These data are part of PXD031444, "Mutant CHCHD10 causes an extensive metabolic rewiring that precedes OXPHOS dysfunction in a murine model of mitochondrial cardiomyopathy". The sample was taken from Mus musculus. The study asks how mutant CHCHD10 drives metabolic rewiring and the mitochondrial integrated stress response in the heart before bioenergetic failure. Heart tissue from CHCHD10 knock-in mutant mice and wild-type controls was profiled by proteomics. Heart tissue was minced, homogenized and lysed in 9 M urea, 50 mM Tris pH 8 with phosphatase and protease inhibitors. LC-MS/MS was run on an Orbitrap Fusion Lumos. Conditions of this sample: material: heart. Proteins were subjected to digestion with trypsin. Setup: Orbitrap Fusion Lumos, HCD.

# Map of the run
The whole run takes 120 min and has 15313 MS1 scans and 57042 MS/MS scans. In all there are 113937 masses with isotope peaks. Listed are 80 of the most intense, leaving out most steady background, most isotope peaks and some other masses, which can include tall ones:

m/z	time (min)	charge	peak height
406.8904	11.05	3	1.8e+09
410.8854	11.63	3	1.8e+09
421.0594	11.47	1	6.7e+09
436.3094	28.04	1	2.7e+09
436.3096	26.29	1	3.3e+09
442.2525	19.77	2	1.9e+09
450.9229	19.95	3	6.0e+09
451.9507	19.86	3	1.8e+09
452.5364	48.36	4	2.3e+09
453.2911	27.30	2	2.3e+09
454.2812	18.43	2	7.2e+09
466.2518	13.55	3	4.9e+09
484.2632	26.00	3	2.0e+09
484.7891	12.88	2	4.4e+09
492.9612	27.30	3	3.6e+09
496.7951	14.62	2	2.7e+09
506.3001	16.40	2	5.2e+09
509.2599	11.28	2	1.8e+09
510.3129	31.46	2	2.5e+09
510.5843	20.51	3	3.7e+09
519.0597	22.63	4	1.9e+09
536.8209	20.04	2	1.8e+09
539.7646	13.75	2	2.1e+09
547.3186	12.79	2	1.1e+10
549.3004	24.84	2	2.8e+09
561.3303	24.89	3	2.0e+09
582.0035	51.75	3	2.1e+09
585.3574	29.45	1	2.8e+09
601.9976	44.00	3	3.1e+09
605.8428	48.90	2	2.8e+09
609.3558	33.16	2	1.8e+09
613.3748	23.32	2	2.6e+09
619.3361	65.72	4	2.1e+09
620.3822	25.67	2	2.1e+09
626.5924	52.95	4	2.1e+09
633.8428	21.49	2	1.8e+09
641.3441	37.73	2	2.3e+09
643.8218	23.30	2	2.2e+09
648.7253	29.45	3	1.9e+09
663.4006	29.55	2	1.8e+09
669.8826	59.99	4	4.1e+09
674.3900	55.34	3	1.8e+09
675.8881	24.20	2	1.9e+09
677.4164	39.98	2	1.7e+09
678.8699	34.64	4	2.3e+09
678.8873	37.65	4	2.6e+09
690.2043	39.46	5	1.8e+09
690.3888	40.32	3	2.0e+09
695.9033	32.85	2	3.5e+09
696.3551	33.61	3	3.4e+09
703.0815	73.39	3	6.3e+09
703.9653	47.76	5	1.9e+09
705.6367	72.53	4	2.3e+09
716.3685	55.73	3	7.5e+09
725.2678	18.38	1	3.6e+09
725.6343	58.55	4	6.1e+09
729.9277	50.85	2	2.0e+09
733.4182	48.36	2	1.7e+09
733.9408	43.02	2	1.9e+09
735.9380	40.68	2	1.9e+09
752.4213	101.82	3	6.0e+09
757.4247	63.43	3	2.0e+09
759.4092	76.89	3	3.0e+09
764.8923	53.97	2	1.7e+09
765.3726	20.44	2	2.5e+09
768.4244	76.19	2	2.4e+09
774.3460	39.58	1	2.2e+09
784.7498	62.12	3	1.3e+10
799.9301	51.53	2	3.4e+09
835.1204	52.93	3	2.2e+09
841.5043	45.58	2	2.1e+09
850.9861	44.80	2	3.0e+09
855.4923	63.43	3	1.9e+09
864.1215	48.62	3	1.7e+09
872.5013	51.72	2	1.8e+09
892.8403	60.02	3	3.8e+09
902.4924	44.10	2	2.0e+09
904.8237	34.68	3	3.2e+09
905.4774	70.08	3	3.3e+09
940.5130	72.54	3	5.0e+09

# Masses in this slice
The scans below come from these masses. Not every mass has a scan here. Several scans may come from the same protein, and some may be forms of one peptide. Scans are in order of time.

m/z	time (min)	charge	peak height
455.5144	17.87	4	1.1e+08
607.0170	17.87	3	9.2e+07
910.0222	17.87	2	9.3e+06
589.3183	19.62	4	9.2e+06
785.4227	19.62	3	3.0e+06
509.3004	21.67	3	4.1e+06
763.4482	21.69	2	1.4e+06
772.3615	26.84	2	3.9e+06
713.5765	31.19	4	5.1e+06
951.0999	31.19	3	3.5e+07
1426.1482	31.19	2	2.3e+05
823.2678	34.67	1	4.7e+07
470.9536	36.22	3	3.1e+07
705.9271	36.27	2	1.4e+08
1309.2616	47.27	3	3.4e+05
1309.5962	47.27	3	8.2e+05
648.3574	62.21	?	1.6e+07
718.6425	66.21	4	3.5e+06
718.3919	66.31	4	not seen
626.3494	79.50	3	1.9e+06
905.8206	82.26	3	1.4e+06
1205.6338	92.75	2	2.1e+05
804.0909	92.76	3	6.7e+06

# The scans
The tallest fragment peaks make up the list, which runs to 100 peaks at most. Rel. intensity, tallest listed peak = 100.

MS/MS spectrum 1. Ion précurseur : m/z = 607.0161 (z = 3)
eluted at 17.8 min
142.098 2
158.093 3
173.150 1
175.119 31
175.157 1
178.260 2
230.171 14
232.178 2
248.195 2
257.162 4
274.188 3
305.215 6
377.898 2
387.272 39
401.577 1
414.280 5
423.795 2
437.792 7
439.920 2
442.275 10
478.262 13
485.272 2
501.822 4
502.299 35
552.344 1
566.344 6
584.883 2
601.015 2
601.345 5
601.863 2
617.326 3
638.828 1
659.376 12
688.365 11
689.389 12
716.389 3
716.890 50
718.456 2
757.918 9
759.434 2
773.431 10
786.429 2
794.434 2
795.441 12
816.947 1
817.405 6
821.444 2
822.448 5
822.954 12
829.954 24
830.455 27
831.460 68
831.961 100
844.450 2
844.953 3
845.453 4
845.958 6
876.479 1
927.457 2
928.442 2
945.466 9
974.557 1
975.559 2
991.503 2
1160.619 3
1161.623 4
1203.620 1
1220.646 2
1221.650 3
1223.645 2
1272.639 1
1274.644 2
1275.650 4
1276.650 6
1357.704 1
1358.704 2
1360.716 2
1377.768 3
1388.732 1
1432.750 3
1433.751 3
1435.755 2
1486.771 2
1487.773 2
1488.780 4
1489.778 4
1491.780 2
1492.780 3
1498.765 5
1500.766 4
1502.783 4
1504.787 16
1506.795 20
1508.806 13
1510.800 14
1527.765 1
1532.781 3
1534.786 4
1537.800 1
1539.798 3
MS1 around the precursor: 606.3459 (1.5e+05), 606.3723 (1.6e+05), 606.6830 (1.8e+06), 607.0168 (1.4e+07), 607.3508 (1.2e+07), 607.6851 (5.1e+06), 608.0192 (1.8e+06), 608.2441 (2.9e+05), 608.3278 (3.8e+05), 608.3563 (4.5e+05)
Marked peaks:
- 175.119: y1 +R
- 274.188: y2 +V
- 387.272: y3 +I
- 502.299: y4 +D
- 617.326: y5 +D
- 688.365: y6 +A
- 817.405: y7 +E
- 945.466: y8 +Q
- 1377.768: y9 +K[+304.2071]
- 689.389: y9^2
- 442.275: b1 +[+304.2071]-H
- 437.792: b2^2 +K[+304.2071]
- 501.822: b3^2 +Q
- 566.344: b4^2 +E
- 601.863: b5^2 +A
- 659.376: b6^2 +D
- 716.890: b7^2 +D
- 773.431: b8^2 +I
- 158.093: y1-NH3
- 257.162: y2-NH3
- 485.272: y4-NH3
- 927.457: y8-H2O
- 928.442: y8-NH3
- 414.280: a1
- 601.015: precursor-H2O^3
- 601.345: precursor-NH3^3
- 305.215: tag ion
Call: [+304.2071]-HK[+304.2071]QEADDIVR
Chance of being right: 99%
From: Laminin subunit gamma-1 (Lamc1, P02468)

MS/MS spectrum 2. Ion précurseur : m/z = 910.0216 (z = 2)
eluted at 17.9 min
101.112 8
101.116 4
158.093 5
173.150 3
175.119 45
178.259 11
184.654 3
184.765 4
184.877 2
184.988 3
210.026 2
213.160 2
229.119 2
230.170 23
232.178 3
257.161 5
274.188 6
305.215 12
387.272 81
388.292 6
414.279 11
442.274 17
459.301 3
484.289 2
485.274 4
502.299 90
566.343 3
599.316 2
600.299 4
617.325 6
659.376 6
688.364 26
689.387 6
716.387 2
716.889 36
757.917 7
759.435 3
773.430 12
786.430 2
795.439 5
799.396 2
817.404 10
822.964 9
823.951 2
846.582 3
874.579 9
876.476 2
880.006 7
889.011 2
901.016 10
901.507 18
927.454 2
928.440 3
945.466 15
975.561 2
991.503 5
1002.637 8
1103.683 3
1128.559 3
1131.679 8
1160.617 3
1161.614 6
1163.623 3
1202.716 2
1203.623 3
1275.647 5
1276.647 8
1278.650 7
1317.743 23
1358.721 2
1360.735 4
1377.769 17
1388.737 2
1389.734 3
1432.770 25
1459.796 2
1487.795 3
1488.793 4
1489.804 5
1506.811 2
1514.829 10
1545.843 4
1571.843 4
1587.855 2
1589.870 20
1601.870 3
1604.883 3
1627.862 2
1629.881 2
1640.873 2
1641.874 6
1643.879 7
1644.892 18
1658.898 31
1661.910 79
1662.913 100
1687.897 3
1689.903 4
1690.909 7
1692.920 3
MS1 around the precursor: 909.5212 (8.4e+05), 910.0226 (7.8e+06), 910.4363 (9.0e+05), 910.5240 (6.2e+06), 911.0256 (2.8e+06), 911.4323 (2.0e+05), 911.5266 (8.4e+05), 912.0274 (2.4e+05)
The same neutral mass as scan 1, at another charge and at about the same time. Recurring here: scan 1's y3, y4, y5, y6, y7, y8, y9 and y9^2.
Marked peaks:
- 175.119: y1 +R
- 274.188: y2 +V
- 387.272: y3 +I
- 502.299: y4 +D
- 617.325: y5 +D
- 688.364: y6 +A
- 817.404: y7 +E
- 945.466: y8 +Q
- 1377.769: y9 +K[+304.2071]
- 689.387: y9^2
- 442.274: b1 +[+304.2071]-H
- 874.579: b2 +K[+304.2071]
- 1002.637: b3 +Q
- 1131.679: b4 +E
- 1202.716: b5 +A
- 1317.743: b6 +D
- 659.376: b6^2
- 1432.770: b7 +D
- 716.889: b7^2
- 1545.843: b8 +I
- 773.430: b8^2
- 822.964: b9^2 +V
- 158.093: y1-NH3
- 257.161: y2-NH3
- 484.289: y4-H2O
- 485.274: y4-NH3
- 599.316: y5-H2O
- 600.299: y5-NH3
- 799.396: y7-H2O
- 927.454: y8-H2O
- 928.440: y8-NH3
- 1360.735: y9-NH3
- 414.279: a1
- 846.582: a2
- 1103.683: a4
- 901.016: precursor-H2O^2
- 901.507: precursor-NH3^2
- 213.160: int IV
- 229.119: int DI
- 305.215: tag ion
Call: [+304.2071]-HK[+304.2071]QEADDIVR
Chance of being right: 99%
From: Laminin subunit gamma-1 (Lamc1, P02468)

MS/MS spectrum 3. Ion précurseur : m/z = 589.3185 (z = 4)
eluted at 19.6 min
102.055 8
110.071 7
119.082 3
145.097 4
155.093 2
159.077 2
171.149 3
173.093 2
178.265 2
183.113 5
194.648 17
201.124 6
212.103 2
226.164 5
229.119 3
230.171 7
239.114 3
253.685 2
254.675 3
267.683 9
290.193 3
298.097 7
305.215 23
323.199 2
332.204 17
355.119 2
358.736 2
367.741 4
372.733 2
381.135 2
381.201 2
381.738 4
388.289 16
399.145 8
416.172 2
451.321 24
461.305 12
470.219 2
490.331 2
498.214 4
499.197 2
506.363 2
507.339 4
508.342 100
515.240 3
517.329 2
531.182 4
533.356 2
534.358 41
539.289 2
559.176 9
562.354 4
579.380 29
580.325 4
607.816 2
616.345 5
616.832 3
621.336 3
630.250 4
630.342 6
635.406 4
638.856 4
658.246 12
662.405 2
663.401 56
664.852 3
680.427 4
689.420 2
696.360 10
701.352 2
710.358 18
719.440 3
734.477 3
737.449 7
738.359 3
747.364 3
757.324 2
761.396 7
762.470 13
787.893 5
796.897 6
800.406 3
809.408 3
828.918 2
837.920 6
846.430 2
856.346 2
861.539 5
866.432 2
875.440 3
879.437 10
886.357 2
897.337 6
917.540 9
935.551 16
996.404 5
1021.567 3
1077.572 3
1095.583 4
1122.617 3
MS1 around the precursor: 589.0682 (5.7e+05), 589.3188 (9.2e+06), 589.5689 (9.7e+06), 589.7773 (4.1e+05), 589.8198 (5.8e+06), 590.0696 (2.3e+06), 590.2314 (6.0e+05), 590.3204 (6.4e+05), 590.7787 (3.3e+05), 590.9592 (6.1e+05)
Marked peaks:
- 451.321: y1 +K[+304.2071]
- 226.164: y1^2
- 508.342: y2 +G
- 254.675: y2^2
- 579.380: y3 +A
- 290.193: y3^2
- 680.427: y4 +T
- 737.449: y5 +G
- 935.551: y7 +PT
- 1095.583: y8 +C[+57.0215]
- 747.364: y11^2 +C[+57.0215]TH
- 796.897: y12^2 +V
- 846.430: y13^2 +V
- 534.358: b2 +TK[+304.2071]
- 267.683: b2^2
- 663.401: b3 +E
- 332.204: b3^2
- 762.470: b4 +V
- 381.738: b4^2
- 861.539: b5 +V
- 1021.567: b6 +C[+57.0215]
- 1122.617: b7 +T
- 630.342: b8^2 +H
- 710.358: b9^2 +C[+57.0215]
- 809.408: b11^2 +PT
- 837.920: b12^2 +G
- 490.331: y2-H2O
- 562.354: y3-NH3
- 719.440: y5-H2O
- 917.540: y7-H2O
- 1077.572: y8-H2O
- 539.289: y8-H2O^2
- 607.816: y9-H2O^2
- 738.359: y11-H2O^2
- 787.893: y12-H2O^2
- 517.329: b2-NH3
- 323.199: b3-H2O^2
- 372.733: b4-H2O^2
- 621.336: b8-H2O^2
- 701.352: b9-H2O^2
- 800.406: b11-H2O^2
- 828.918: b12-H2O^2
- 879.437: b13-H2O^2
- 506.363: a2
- 635.406: a3
- 734.477: a4
- 145.097: int TA-CO
- 159.077: int TG
- 173.093: int TA
- 201.124: int EV-CO
- 229.119: int EV
- 239.114: int TH
- 298.097: int HC[+57.0215]
- 381.135: int C[+57.0215]TH-H2O
- 399.145: int C[+57.0215]TH
- 498.214: int VC[+57.0215]TH
- 559.176: int C[+57.0215]THC[+57.0215]
- 102.055: immonium E
- 110.071: immonium H
- 305.215: tag ion
Call: TK[+304.2071]EVVC[+57.0215]THC[+57.0215]PTGTAGK[+304.2071]
Chance of being right: 99%
From: Laminin subunit gamma-1 (Lamc1, P02468)

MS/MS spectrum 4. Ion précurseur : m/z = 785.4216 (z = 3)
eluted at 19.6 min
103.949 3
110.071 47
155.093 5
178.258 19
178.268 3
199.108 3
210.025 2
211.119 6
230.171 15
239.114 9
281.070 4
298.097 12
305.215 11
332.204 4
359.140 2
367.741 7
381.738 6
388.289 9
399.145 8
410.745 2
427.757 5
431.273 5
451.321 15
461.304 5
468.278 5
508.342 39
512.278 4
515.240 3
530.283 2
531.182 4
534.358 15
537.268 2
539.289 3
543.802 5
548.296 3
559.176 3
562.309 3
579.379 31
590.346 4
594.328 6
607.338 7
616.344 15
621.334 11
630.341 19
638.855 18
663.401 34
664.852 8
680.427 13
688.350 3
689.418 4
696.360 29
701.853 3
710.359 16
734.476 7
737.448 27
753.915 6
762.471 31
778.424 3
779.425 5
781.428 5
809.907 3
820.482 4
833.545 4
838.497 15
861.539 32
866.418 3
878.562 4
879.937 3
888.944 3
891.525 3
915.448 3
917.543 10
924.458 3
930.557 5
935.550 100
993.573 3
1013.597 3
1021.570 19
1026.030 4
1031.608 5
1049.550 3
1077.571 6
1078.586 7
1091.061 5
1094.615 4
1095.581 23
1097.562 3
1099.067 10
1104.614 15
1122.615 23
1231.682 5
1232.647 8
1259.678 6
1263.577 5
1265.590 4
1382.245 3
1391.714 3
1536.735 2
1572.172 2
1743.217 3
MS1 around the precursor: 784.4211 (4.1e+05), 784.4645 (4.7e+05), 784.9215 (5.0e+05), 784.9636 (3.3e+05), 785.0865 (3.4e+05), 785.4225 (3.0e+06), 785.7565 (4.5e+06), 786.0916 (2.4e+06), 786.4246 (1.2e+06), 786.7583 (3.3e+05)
Same neutral mass as scan 3, in a different charge state and at about the same time. The peaks in common include that scan's b9^2, y1, y2, y3, y4, y5, y7 and y8.
Marked peaks:
- 451.321: y1 +K[+304.2071]
- 508.342: y2 +G
- 579.379: y3 +A
- 680.427: y4 +T
- 737.448: y5 +G
- 838.497: y6 +T
- 935.550: y7 +P
- 468.278: y7^2
- 1095.581: y8 +C[+57.0215]
- 548.296: y8^2
- 1232.647: y9 +H
- 534.358: b2 +TK[+304.2071]
- 663.401: b3 +E
- 332.204: b3^2
- 762.471: b4 +V
- 381.738: b4^2
- 861.539: b5 +V
- 431.273: b5^2
- 1021.570: b6 +C[+57.0215]
- 1122.615: b7 +T
- 1259.678: b8 +H
- 630.341: b8^2
- 710.359: b9^2 +C[+57.0215]
- 820.482: y6-H2O
- 410.745: y6-H2O^2
- 917.543: y7-H2O
- 1077.571: y8-H2O
- 539.289: y8-H2O^2
- 1104.614: b7-H2O
- 621.334: b8-H2O^2
- 879.937: b13-NH3^2
- 915.448: b14-NH3^2
- 734.476: a4
- 833.545: a5
- 993.573: a6
- 1094.615: a7
- 1231.682: a8
- 779.425: precursor-H2O^3
- 199.108: int PT
- 211.119: int TH-CO
- 239.114: int TH
- 298.097: int HC[+57.0215]
- 359.140: int C[+57.0215]PT
- 399.145: int C[+57.0215]TH
- 559.176: int C[+57.0215]THC[+57.0215]
- 110.071: immonium H
- 305.215: tag ion
Call: TK[+304.2071]EVVC[+57.0215]THC[+57.0215]PTGTAGK[+304.2071]
Chance of being right: 95%
From: Laminin subunit gamma-1 (Lamc1, P02468)

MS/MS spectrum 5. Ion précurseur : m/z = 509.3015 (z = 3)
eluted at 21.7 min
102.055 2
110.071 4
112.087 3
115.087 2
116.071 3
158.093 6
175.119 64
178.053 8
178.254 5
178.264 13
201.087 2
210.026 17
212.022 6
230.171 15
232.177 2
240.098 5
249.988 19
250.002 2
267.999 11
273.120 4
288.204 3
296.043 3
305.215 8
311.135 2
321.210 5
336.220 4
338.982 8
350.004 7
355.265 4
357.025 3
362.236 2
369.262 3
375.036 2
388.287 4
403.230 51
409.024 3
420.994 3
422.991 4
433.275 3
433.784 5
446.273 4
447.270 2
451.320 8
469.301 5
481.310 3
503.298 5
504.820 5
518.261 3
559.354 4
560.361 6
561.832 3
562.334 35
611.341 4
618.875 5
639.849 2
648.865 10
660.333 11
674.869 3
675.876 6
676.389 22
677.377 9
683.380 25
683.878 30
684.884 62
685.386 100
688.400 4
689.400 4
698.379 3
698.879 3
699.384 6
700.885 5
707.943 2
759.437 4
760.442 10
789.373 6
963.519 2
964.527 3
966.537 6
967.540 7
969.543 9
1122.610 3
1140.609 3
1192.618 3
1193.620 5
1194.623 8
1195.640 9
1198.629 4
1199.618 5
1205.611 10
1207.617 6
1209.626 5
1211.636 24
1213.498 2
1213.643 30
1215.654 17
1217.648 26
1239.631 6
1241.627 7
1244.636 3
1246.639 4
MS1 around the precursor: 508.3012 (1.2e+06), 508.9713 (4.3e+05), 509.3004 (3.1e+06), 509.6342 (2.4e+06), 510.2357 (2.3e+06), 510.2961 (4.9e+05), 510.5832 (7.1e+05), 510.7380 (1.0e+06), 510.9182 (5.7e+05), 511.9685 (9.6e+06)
Marked peaks:
- 175.119: y1 +R
- 403.230: y3 +LD
- 518.261: y4 +D
- 660.333: y6 +AA
- 789.373: y7 +E
- 369.262: b1^2 +[+304.2071]-K[+304.2071]
- 433.784: b2^2 +E
- 469.301: b3^2 +A
- 504.820: b4^2 +A
- 562.334: b5^2 +D
- 618.875: b6^2 +L
- 676.389: b7^2 +D
- 158.093: y1-NH3
- 273.120: y2-NH3
- 503.298: precursor-H2O^3
- 102.055: immonium E
- 112.087: immonium R-NH3
- 305.215: tag ion
Call: [+304.2071]-K[+304.2071]EAADLDR
Chance of being right: 99%
From: Laminin subunit gamma-1 (Lamc1, P02468)

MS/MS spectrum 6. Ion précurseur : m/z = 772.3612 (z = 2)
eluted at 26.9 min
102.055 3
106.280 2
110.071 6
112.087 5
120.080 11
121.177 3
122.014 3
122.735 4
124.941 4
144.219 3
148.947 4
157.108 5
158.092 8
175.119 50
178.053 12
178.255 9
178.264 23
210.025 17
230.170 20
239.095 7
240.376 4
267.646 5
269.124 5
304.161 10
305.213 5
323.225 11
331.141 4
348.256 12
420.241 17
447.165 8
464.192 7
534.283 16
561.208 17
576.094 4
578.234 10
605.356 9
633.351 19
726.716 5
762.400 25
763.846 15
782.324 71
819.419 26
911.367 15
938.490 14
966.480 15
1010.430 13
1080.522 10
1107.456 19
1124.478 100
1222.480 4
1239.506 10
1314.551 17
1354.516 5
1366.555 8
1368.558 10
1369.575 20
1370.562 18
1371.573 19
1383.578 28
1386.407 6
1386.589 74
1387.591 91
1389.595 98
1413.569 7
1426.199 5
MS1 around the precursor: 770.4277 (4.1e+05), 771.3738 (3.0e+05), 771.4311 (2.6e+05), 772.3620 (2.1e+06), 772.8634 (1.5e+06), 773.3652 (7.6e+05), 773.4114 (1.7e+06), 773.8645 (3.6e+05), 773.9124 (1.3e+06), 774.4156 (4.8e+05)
Marked peaks:
- 175.119: y1 +R
- 304.161: y2 +E
- 464.192: y3 +C[+57.0215]
- 578.234: y4 +N
- 782.324: y6 +GF
- 911.367: y7 +E
- 1010.430: y8 +V
- 1124.478: y9 +N
- 420.241: b1 +[+304.2071]-D
- 534.283: b2 +N
- 633.351: b3 +V
- 762.400: b4 +E
- 819.419: b5 +G
- 966.480: b6 +F
- 1080.522: b7 +N
- 157.108: y1-H2O
- 158.092: y1-NH3
- 447.165: y3-NH3
- 561.208: y4-NH3
- 1107.456: y9-NH3
- 605.356: a3
- 938.490: a6
- 763.846: precursor-NH3^2
- 102.055: immonium E
- 112.087: immonium R-NH3
- 120.080: immonium F
- 305.213: tag ion
Call: [+304.2071]-DNVEGFNC[+57.0215]ER
Chance of being right: 99%
From: Laminin subunit gamma-1 (Lamc1, P02468)

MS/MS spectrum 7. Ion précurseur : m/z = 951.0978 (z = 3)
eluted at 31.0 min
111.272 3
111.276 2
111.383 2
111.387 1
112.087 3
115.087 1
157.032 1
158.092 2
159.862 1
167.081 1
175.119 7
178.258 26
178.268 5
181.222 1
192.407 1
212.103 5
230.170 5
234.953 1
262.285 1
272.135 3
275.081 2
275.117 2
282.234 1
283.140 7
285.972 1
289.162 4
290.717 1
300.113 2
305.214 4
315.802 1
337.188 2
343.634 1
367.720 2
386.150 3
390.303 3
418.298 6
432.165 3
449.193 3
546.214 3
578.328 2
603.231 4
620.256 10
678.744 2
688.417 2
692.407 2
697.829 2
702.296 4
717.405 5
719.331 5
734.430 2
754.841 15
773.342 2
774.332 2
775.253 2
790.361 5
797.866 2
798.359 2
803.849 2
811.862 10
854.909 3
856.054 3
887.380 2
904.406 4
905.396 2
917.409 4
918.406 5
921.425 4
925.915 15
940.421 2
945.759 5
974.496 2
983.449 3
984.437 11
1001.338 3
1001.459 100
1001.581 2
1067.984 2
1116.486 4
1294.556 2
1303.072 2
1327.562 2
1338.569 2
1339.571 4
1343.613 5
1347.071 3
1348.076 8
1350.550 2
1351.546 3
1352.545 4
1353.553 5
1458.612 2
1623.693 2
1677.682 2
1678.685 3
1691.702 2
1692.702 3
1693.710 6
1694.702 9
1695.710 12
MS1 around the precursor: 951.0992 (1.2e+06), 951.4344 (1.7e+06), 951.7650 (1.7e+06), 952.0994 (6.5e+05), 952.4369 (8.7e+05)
Marked peaks:
- 175.119: y1 +R
- 289.162: y2 +N
- 449.193: y3 +C[+57.0215]
- 620.256: y5 +GN
- 719.331: y6 +V
- 790.361: y7 +A
- 904.406: y8 +N
- 1001.459: y9 +P
- 1116.486: y10 +D
- 1343.613: y12 +NI
- 418.298: b1 +[+304.2071]-L
- 578.328: b2 +C[+57.0215]
- 734.430: b3 +R
- 367.720: b3^2
- 754.841: b9^2
- 811.862: b10^2 +N
- 925.915: b12^2 +ID
- 158.092: y1-NH3
- 272.135: y2-NH3
- 432.165: y3-NH3
- 546.214: y4-NH3
- 603.231: y5-NH3
- 702.296: y6-NH3
- 773.342: y7-NH3
- 887.380: y8-NH3
- 984.437: y9-NH3
- 717.405: b3-NH3
- 974.496: b5-NH3
- 917.409: b12-NH3^2
- 390.303: a1
- 212.103: int PN
- 275.081: int C[+57.0215]N
- 283.140: int PNA
- 386.150: int PC[+57.0215]Q
- 775.253: int PC[+57.0215]QC[+57.0215]ND
- 112.087: immonium R-NH3
- 305.214: tag ion
Call: [+304.2071]-LC[+57.0215]RPC[+57.0215]QC[+57.0215]NDNIDPNAVGNC[+57.0215]NR
Chance of being right: 99%
From: Laminin subunit gamma-1 (Lamc1, P02468)

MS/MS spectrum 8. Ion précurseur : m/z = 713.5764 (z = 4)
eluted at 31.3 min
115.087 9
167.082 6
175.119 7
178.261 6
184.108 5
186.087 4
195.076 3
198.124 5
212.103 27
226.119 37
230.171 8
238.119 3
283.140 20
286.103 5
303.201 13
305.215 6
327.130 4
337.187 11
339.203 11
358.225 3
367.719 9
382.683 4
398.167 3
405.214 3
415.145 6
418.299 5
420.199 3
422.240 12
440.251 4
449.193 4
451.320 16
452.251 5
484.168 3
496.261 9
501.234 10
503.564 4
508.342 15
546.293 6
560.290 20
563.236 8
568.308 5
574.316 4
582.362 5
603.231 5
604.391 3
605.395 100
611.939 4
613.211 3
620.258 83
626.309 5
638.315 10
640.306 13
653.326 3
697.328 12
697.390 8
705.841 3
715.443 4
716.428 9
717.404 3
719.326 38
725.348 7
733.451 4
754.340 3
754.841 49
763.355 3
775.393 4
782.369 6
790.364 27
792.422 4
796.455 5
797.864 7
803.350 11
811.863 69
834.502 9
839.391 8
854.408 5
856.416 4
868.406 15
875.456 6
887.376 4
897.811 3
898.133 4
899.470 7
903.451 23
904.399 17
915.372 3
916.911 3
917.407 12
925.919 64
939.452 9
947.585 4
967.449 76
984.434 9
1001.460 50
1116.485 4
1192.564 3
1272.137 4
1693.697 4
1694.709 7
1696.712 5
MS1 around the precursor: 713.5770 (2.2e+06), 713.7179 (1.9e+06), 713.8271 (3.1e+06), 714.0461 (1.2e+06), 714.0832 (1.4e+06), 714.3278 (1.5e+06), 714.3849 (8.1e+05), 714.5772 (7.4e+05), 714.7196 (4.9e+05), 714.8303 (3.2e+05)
The same neutral mass as scan 7, at another charge and at about the same time. Shared peaks include scan 7's y1, y3, y5, y6, y7, y8, y9 and y10.
Marked peaks:
- 175.119: y1 +R
- 449.193: y3 +C[+57.0215]N
- 563.236: y4 +N
- 620.258: y5 +G
- 719.326: y6 +V
- 790.364: y7 +A
- 904.399: y8 +N
- 1001.460: y9 +P
- 501.234: y9^2
- 1116.485: y10 +D
- 418.299: b1 +[+304.2071]-L
- 367.719: b3^2 +C[+57.0215]R
- 496.261: b5^2 +PC[+57.0215]
- 560.290: b6^2 +Q
- 640.306: b7^2 +C[+57.0215]
- 697.328: b8^2 +N
- 754.841: b9^2 +D
- 811.863: b10^2 +N
- 868.406: b11^2 +I
- 925.919: b12^2 +D
- 603.231: y5-NH3
- 887.376: y8-NH3
- 984.434: y9-NH3
- 717.404: b3-NH3
- 803.350: b10-NH3^2
- 916.911: b12-H2O^2
- 917.407: b12-NH3^2
- 184.108: int PN-CO
- 186.087: int NA
- 212.103: int PN
- 283.140: int PNA
- 327.130: int DPN
- 398.167: int DPNA
- 305.215: tag ion
Call: [+304.2071]-LC[+57.0215]RPC[+57.0215]QC[+57.0215]NDNIDPNAVGNC[+57.0215]NR
Chance of being right: 99%
From: Laminin subunit gamma-1 (Lamc1, P02468)
Likely also present: [+304.2071]-M[+15.9949]ADSGGQPQLTQPGK[+304.2071], charge 3, m/z 713.72; its peaks: y1 451.320, y2 508.342, y3 605.395, b3 638.315, b4 725.348, y4 733.451, b5 782.369, y5 834.502, b6 839.391, y6 947.585, b7 967.449, b9 1192.564

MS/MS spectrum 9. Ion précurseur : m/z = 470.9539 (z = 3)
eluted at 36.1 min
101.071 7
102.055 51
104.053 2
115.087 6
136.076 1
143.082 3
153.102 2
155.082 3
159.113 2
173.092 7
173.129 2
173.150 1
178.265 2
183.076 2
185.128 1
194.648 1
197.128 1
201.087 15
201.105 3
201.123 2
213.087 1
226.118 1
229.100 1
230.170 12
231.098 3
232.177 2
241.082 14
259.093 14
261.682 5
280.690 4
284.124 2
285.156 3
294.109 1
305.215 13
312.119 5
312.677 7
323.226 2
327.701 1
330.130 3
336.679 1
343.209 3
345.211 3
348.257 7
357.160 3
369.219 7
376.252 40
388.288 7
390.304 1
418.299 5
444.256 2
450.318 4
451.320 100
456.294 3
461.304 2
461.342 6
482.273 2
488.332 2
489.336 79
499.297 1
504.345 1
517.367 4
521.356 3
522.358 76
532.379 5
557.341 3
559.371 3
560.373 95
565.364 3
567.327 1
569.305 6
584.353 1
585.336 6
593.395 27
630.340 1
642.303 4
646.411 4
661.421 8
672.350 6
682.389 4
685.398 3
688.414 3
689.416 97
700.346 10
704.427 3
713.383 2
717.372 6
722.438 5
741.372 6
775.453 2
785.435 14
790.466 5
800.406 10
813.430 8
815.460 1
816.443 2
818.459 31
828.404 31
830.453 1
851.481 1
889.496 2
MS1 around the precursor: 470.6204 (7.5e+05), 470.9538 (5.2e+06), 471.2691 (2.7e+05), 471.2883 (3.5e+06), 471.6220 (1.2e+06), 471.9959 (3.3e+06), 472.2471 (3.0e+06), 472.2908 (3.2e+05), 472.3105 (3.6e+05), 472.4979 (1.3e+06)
Marked peaks:
- 451.320: y1 +K[+304.2071]
- 522.358: y2 +A
- 261.682: y2^2
- 593.395: y3 +A
- 722.438: y4 +E
- 851.481: y5 +E
- 376.252: b1 +[+304.2071]-A
- 489.336: b2 +L
- 560.373: b3 +A
- 689.416: b4 +E
- 818.459: b5 +E
- 889.496: b6 +A
- 504.345: y2-H2O
- 704.427: y4-H2O
- 348.257: a1
- 461.342: a2
- 532.379: a3
- 661.421: a4
- 790.466: a5
- 115.087: int AA-CO
- 143.082: int AA
- 173.092: int AE-CO
- 183.076: int AE-H2O
- 185.128: int LA
- 201.087: int AE
- 231.098: int EE-CO
- 241.082: int EE-H2O
- 259.093: int EE
- 312.119: int AEE-H2O
- 330.130: int AEE
- 102.055: immonium E
- 305.215: tag ion
Call: [+304.2071]-ALAEEAAK[+304.2071]
Chance of being right: 99%
From: Laminin subunit gamma-1 (Lamc1, P02468)

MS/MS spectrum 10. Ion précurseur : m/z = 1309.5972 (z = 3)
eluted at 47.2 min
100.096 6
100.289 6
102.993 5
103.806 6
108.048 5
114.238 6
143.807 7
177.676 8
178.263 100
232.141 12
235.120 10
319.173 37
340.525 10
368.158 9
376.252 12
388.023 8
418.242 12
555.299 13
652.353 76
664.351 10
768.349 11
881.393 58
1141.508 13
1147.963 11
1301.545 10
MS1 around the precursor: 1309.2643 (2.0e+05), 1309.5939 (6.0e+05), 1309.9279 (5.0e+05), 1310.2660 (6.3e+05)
Marked peaks:
- 232.141: y2 +GR
- 319.173: y3 +S
- 418.242: y4 +V
- 555.299: y5 +H
- 652.353: y6 +P
- 376.252: b1 +[+304.2071]-A
- 881.393: b5
- 1141.508: b7 +PY
- 235.120: int PH
Call: [+304.2071]-AC[+57.0215]AC[+57.0215]NPYGTVQQQSSC[+57.0215]NPVTGQC[+57.0215]QC[+57.0215]LPHVSGR at M+1
Chance of being right: 85%
Competing matches: another sequence or form (prob. 15%)
From: Laminin subunit gamma-1 (Lamc1, P02468)

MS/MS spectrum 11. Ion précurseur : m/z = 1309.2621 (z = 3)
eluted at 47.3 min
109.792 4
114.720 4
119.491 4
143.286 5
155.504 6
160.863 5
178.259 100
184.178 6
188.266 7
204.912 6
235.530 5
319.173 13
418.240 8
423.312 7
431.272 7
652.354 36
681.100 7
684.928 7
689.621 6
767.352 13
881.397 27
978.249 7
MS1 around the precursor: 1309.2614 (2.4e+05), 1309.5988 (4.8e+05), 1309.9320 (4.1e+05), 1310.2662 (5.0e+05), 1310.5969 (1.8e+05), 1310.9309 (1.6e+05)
Marked peaks:
- 319.173: y3 +SGR
- 418.240: y4 +V
- 652.354: y6 +PH
- 767.352: b4
- 881.397: b5 +N
Call: [+304.2071]-AC[+57.0215]AC[+57.0215]NPYGTVQQQSSC[+57.0215]NPVTGQC[+57.0215]QC[+57.0215]LPHVSGR
Chance of being right: 60%
Competing matches: another sequence or form (prob. 40%)
From: Laminin subunit gamma-1 (Lamc1, P02468), if the peptide is right

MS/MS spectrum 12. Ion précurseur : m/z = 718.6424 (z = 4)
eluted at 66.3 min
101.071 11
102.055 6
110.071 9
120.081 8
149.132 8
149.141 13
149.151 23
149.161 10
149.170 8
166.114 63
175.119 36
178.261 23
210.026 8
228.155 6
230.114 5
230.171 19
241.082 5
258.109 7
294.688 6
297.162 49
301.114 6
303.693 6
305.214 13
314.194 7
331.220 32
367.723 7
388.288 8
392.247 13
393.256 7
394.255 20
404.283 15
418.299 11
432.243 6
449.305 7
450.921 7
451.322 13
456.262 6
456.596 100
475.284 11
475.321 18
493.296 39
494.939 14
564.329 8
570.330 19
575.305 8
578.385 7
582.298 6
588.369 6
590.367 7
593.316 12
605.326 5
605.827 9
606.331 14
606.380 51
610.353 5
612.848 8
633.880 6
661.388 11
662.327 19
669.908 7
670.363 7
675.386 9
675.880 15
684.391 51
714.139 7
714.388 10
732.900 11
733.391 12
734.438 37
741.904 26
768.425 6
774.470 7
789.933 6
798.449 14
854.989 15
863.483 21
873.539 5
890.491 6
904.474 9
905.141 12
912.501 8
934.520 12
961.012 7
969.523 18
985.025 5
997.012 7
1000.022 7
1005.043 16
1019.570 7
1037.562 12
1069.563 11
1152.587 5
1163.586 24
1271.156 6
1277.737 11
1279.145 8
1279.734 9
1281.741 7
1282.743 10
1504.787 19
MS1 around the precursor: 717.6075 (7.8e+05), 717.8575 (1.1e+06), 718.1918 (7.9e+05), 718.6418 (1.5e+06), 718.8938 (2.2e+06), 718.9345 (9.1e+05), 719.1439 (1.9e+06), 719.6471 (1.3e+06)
Marked peaks:
- 175.119: y1 +R
- 331.220: y2 +R
- 166.114: y2^2
- 593.316: y4 +FD
- 297.162: y4^2
- 684.391: y8^2
- 456.596: y8^3
- 741.904: y9^2 +N[+0.9840]
- 494.939: y9^3
- 798.449: y10^2 +L
- 854.989: y11^2 +I
- 570.330: y11^3
- 912.501: y12^2 +D
- 969.523: y13^2 +N
- 1005.043: y14^2 +A
- 670.363: y14^3
- 1069.563: y15^2 +E
- 392.247: b1 +[+304.2071]-S
- 493.296: b2 +T
- 606.380: b3 +L
- 734.438: b4 +Q
- 863.483: b5 +E
- 934.520: b6 +A
- 1163.586: b8 +ND
- 1504.787: b11 +ILN[+0.9840]
- 314.194: y2-NH3
- 575.305: y4-H2O
- 675.386: y8-H2O^2
- 675.880: y8-NH3^2
- 732.900: y9-H2O^2
- 733.391: y9-NH3^2
- 789.933: y10-NH3^2
- 961.012: y13-NH3^2
- 475.284: b2-H2O
- 588.369: b3-H2O
- 578.385: a3
- 714.139: precursor-H2O^4
- 714.388: precursor-NH3^4
- 230.114: int QE-CO
- 258.109: int QE
- 301.114: int AND
- 101.071: immonium Q
- 102.055: immonium E
- 120.081: immonium F
- 305.214: tag ion
Call: [+304.2071]-STLQEANDILN[+0.9840]NLK[+304.2071]DFDRR
Chance of being right: 95%
From: Laminin subunit gamma-1 (Lamc1, P02468)

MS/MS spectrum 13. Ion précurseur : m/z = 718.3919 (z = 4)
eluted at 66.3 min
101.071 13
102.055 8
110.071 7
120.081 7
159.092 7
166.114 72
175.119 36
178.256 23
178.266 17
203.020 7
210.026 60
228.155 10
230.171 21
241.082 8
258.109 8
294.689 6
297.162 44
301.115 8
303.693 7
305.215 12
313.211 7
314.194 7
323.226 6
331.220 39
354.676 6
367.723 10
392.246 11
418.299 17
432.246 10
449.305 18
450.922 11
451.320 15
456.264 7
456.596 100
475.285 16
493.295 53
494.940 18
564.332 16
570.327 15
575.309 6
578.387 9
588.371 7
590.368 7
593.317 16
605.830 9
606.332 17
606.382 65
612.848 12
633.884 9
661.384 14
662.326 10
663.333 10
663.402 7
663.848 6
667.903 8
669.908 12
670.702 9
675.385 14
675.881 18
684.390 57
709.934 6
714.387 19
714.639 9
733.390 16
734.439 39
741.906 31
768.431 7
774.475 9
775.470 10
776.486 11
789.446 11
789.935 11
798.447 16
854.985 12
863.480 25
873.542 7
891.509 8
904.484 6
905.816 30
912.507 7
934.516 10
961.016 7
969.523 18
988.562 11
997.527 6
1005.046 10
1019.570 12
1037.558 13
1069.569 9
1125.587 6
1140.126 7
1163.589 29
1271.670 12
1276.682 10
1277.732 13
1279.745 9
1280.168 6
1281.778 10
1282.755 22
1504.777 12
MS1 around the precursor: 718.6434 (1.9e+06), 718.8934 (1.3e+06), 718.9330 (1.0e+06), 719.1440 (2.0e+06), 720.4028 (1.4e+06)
Against scan 12, the neutral mass is about 1.00 Da lighter. Recurring here: scan 12's b8, y1, y2, y2^2, y4, y4^2, y8^2 and y8^3.
Marked peaks:
- 175.119: y1 +R
- 331.220: y2 +R
- 166.114: y2^2
- 593.317: y4 +FD
- 297.162: y4^2
- 354.676: y5^2 +D
- 684.390: y8^2 +NLK[+304.2071]
- 456.596: y8^3
- 392.246: b1 +[+304.2071]-S
- 493.295: b2 +T
- 606.382: b3 +L
- 734.439: b4 +Q
- 863.480: b5 +E
- 934.516: b6 +A
- 1163.589: b8 +ND
- 1276.682: b9 +I
- 313.211: y2-H2O
- 314.194: y2-NH3
- 575.309: y4-H2O
- 675.385: y8-H2O^2
- 675.881: y8-NH3^2
- 789.446: y10-NH3^2
- 475.285: b2-H2O
- 588.371: b3-H2O
- 578.387: a3
- 258.109: int QE
- 301.115: int AND
- 774.475: int NNLK[+304.2071]
- 775.470: int NLK[+304.2071]D
- 101.071: immonium Q
- 102.055: immonium E
- 120.081: immonium F
- 305.215: tag ion
Call: [+304.2071]-STLQEANDILNNLK[+304.2071]DFDRR
Chance of being right: 90%
From: Laminin subunit gamma-1 (Lamc1, P02468)

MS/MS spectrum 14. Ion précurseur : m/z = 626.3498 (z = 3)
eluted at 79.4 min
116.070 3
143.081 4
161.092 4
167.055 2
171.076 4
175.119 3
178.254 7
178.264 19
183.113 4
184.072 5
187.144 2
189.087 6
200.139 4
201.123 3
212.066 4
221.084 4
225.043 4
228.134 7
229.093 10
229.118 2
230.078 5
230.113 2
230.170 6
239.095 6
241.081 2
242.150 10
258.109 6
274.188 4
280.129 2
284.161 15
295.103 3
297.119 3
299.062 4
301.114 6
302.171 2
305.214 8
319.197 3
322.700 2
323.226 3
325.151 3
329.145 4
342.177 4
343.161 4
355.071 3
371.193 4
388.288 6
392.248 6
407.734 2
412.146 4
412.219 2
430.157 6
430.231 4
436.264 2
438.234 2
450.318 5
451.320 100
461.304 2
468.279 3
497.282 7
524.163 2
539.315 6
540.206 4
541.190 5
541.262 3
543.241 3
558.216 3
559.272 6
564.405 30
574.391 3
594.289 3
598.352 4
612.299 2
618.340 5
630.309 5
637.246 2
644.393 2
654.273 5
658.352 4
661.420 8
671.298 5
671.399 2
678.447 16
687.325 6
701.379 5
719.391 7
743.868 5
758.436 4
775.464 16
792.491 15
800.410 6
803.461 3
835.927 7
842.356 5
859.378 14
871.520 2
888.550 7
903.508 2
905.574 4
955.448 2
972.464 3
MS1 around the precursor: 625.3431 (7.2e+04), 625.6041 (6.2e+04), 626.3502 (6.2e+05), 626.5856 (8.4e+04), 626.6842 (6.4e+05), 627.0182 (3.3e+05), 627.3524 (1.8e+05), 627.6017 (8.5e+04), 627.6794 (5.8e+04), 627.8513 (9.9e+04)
Marked peaks:
- 451.320: y1 +K[+304.2071]
- 564.405: y2 +L
- 678.447: y3 +N
- 792.491: y4 +N
- 905.574: y5 +L
- 189.087: b2 +ST
- 302.171: b3 +L
- 430.231: b4 +Q
- 559.272: b5 +E
- 630.309: b6 +A
- 859.378: b8 +ND
- 972.464: b9 +I
- 661.420: y3-NH3
- 775.464: y4-NH3
- 888.550: y5-NH3
- 171.076: b2-H2O
- 284.161: b3-H2O
- 412.219: b4-H2O
- 541.262: b5-H2O
- 612.299: b6-H2O
- 842.356: b8-NH3
- 161.092: a2
- 200.139: int LN-CO
- 201.123: int DI-CO
- 228.134: int LN
- 229.093: int NN
- 229.118: int DI
- 230.078: int ND
- 230.113: int QE-CO
- 242.150: int LQ
- 258.109: int QE
- 301.114: int AND
- 329.145: int QEA
- 342.177: int LNN
- 343.161: int NDI
- 371.193: int LQE
- 430.157: int EAND
- 305.214: tag ion
Call: STLQEANDILNNLK[+304.2071]
Chance of being right: 99%
From: Laminin subunit gamma-1 (Lamc1, P02468)

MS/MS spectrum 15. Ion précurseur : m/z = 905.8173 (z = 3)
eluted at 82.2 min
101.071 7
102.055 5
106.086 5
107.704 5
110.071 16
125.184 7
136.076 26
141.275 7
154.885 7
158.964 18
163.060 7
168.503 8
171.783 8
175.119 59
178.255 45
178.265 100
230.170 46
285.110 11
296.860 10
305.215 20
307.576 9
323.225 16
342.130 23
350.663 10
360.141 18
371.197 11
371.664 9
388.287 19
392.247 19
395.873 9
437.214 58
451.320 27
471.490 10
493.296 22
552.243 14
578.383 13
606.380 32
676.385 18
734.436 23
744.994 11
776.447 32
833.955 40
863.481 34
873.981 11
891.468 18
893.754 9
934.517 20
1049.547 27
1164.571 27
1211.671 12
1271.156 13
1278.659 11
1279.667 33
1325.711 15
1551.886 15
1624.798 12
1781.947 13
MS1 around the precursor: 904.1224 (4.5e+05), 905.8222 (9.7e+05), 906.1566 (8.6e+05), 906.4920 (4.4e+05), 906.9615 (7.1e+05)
Relative to scan 12, the neutral mass is about 156.11 Da lighter. Shared peaks include scan 12's b1, b2, b3, b4, b5, b6 and y1. Shifted by that mass, divided by the ion's charge: scan 12's y4 to 437.214 (y3 here), y13^2 to 891.468 (y12^2 here).
Marked peaks:
- 175.119: y1 +R
- 437.214: y3 +FD
- 552.243: y4 +D
- 1211.671: y7 +NLK[+304.2071]
- 1325.711: y8 +N
- 1551.886: y10 +IL
- 776.447: y10^2
- 833.955: y11^2 +D
- 1781.947: y12 +N[+0.9840]
- 891.468: y12^2
- 392.247: b1 +[+304.2071]-S
- 493.296: b2 +T
- 606.380: b3 +L
- 734.436: b4 +Q
- 863.481: b5 +E
- 934.517: b6 +A
- 1049.547: b7 +N[+0.9840]
- 1164.571: b8 +D
- 1271.156: b17^2
- 578.383: a3
- 101.071: immonium Q
- 102.055: immonium E
- 305.215: tag ion
Call: [+304.2071]-STLQEAN[+0.9840]DILNNLK[+304.2071]DFDR
Chance of being right: 99%
From: Laminin subunit gamma-1 (Lamc1, P02468)

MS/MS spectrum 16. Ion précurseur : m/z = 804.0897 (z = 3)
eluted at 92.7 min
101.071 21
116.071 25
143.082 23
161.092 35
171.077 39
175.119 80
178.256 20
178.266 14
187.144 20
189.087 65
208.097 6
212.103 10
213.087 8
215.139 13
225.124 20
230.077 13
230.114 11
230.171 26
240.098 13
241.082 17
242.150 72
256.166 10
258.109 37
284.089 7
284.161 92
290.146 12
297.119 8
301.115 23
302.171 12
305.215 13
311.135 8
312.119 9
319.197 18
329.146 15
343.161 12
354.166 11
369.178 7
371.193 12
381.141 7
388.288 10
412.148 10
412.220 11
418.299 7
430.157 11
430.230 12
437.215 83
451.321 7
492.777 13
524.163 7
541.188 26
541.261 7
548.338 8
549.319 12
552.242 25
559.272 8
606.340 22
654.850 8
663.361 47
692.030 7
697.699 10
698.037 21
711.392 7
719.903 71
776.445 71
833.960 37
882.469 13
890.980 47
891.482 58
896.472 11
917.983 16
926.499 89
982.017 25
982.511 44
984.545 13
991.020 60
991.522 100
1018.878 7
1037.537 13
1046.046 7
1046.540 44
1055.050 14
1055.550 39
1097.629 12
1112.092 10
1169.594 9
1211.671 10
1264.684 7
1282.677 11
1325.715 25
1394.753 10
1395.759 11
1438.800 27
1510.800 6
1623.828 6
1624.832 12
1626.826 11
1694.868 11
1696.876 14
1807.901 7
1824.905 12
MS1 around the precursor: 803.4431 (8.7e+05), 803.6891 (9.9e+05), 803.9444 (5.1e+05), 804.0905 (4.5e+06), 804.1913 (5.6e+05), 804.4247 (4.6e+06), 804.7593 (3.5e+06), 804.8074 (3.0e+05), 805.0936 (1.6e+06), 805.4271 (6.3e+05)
Relative to scan 15, the neutral mass is about 305.18 Da lighter. Recurring here: scan 15's y1, y3, y4, y7, y8, y10^2 and y11^2.
Marked peaks:
- 175.119: y1 +R
- 290.146: y2 +D
- 437.215: y3 +F
- 552.242: y4 +D
- 984.545: y5 +K[+304.2071]
- 492.777: y5^2
- 1097.629: y6 +L
- 549.319: y6^2
- 1211.671: y7 +N
- 606.340: y7^2
- 1325.715: y8 +N
- 663.361: y8^2
- 1438.800: y9 +L
- 719.903: y9^2
- 776.445: y10^2 +I
- 833.960: y11^2 +D
- 890.980: y12^2 +N
- 926.499: y13^2 +A
- 991.020: y14^2 +E
- 1055.050: y15^2 +Q
- 189.087: b2 +ST
- 302.171: b3 +L
- 430.230: b4 +Q
- 559.272: b5 +E
- 654.850: y8-NH3^2
- 711.392: y9-NH3^2
- 882.469: y12-NH3^2
- 917.983: y13-NH3^2
- 982.017: y14-H2O^2
- 982.511: y14-NH3^2
- 1046.046: y15-H2O^2
- 1046.540: y15-NH3^2
- 171.077: b2-H2O
- 284.161: b3-H2O
- 412.220: b4-H2O
- 541.261: b5-H2O
- 161.092: a2
- 187.144: int TL-CO
- 215.139: int TL
- 230.077: int ND
- 230.114: int QE-CO
- 240.098: int QE-H2O
- 242.150: int LQ
- 258.109: int QE
- 301.115: int AND
- 311.135: int QEA-H2O
- 329.146: int QEA
- 343.161: int NDI
- 371.193: int LQE
- 430.157: int EAND
- 548.338: int K[+304.2071]D
- 101.071: immonium Q
- 305.215: tag ion
- 891.482: y12^2 13C
- 991.522: y14^2 13C
Call: STLQEANDILNNLK[+304.2071]DFDR
Chance of being right: 99%
From: Laminin subunit gamma-1 (Lamc1, P02468)

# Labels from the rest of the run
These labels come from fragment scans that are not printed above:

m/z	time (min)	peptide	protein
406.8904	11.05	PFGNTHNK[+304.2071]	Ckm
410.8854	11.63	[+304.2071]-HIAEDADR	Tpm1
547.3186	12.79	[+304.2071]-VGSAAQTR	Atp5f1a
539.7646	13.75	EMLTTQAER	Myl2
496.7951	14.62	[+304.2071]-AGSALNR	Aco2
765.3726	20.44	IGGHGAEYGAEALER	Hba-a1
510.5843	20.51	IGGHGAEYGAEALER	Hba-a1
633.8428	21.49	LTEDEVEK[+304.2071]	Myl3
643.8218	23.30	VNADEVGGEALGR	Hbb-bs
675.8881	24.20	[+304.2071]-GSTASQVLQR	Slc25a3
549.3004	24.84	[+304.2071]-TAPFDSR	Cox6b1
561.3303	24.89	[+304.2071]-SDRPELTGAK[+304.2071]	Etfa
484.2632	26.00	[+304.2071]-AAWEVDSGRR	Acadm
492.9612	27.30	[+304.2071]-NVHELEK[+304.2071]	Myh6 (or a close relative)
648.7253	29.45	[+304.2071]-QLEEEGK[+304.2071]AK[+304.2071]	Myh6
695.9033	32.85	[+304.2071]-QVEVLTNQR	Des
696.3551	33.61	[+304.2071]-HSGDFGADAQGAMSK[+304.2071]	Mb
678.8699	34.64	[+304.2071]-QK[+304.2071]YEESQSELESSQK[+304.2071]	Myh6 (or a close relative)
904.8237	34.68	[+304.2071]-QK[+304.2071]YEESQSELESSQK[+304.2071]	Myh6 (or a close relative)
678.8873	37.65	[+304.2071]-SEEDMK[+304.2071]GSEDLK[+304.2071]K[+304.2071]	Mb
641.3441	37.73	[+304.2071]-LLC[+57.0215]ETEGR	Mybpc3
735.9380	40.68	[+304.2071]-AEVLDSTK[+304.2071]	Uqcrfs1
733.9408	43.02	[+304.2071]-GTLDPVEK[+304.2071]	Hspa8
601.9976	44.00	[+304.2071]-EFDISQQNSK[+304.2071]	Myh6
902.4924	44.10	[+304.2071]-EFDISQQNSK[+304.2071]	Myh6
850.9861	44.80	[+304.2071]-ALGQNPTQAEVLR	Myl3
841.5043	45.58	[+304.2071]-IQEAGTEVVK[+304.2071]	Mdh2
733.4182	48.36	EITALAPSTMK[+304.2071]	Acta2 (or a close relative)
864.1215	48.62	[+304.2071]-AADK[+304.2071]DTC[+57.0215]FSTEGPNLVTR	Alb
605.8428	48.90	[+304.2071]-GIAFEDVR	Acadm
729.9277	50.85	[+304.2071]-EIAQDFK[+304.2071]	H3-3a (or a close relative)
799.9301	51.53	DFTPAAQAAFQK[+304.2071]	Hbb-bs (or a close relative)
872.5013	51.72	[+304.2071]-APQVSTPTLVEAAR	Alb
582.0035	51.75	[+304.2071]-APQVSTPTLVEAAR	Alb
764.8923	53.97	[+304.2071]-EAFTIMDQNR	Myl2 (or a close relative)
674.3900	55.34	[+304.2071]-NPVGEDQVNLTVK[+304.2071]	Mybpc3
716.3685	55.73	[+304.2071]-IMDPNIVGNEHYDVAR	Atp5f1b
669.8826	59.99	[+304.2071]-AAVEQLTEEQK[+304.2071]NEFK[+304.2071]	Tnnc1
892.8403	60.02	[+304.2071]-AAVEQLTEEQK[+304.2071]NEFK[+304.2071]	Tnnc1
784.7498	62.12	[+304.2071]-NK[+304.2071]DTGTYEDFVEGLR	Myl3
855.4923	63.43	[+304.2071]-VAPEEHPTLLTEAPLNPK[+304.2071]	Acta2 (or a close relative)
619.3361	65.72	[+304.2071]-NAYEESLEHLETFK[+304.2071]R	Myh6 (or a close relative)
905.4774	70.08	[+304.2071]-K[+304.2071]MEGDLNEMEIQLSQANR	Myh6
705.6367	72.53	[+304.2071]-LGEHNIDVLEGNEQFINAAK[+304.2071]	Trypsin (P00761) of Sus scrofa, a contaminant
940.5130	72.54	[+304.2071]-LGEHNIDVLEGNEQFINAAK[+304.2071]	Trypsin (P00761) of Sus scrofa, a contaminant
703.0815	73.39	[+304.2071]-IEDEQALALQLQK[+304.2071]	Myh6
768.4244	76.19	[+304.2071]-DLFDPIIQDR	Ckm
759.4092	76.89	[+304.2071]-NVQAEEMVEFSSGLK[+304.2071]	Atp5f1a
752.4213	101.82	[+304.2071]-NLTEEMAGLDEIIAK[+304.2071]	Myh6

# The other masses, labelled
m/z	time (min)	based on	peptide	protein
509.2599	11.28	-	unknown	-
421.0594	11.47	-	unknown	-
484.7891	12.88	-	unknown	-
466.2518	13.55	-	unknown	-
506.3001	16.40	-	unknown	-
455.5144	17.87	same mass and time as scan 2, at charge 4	[+304.2071]-HK[+304.2071]QEADDIVR	Lamc1
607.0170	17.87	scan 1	[+304.2071]-HK[+304.2071]QEADDIVR	Lamc1
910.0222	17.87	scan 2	[+304.2071]-HK[+304.2071]QEADDIVR	Lamc1
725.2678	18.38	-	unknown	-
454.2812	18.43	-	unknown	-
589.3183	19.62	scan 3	TK[+304.2071]EVVC[+57.0215]THC[+57.0215]PTGTAGK[+304.2071]	Lamc1
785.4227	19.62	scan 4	TK[+304.2071]EVVC[+57.0215]THC[+57.0215]PTGTAGK[+304.2071]	Lamc1
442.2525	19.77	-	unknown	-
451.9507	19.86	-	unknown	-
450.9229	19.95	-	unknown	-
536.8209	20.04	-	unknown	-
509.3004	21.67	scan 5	[+304.2071]-K[+304.2071]EAADLDR	Lamc1
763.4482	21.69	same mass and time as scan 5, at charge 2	[+304.2071]-K[+304.2071]EAADLDR	Lamc1
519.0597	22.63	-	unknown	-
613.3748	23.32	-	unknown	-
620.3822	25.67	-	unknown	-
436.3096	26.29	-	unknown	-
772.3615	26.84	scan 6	[+304.2071]-DNVEGFNC[+57.0215]ER	Lamc1
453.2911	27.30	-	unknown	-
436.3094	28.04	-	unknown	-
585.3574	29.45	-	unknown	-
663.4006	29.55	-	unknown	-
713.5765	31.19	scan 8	[+304.2071]-LC[+57.0215]RPC[+57.0215]QC[+57.0215]NDNIDPNAVGNC[+57.0215]NR	Lamc1
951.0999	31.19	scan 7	[+304.2071]-LC[+57.0215]RPC[+57.0215]QC[+57.0215]NDNIDPNAVGNC[+57.0215]NR	Lamc1
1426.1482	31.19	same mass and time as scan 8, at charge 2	[+304.2071]-LC[+57.0215]RPC[+57.0215]QC[+57.0215]NDNIDPNAVGNC[+57.0215]NR	Lamc1
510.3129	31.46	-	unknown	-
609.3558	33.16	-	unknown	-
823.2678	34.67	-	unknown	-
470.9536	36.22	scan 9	[+304.2071]-ALAEEAAK[+304.2071]	Lamc1
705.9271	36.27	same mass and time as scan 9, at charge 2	[+304.2071]-ALAEEAAK[+304.2071]	Lamc1
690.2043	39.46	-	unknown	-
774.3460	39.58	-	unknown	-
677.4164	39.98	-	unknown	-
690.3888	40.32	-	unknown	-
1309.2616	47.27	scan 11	[+304.2071]-AC[+57.0215]AC[+57.0215]NPYGTVQQQSSC[+57.0215]NPVTGQC[+57.0215]QC[+57.0215]LPHVSGR (uncertain)	Lamc1, if the peptide is right
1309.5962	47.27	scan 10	[+304.2071]-AC[+57.0215]AC[+57.0215]NPYGTVQQQSSC[+57.0215]NPVTGQC[+57.0215]QC[+57.0215]LPHVSGR at M+1	Lamc1
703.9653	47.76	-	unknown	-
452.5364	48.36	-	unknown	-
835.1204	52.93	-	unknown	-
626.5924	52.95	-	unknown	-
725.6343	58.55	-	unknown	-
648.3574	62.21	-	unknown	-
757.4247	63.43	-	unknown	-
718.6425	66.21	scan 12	[+304.2071]-STLQEANDILN[+0.9840]NLK[+304.2071]DFDRR	Lamc1
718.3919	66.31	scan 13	[+304.2071]-STLQEANDILNNLK[+304.2071]DFDRR	Lamc1
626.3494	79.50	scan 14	STLQEANDILNNLK[+304.2071]	Lamc1
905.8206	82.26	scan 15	[+304.2071]-STLQEAN[+0.9840]DILNNLK[+304.2071]DFDR	Lamc1
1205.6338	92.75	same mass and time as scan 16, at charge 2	STLQEANDILNNLK[+304.2071]DFDR	Lamc1
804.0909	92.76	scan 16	STLQEANDILNNLK[+304.2071]DFDR	Lamc1

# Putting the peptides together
- Scans 1, 2, 3, 4, 5, 6, 7, 8, 9, 10, 12, 13, 14, 15 and 16: 10 peptides of Laminin subunit gamma-1 (Lamc1, P02468). These scans cover residues 465-474, 785-800, 822-842, 881-912, 1188-1197, 1289-1296, 1345-1352 and 1356-1374 of its 1607 residues. Scan 11 may belong here too.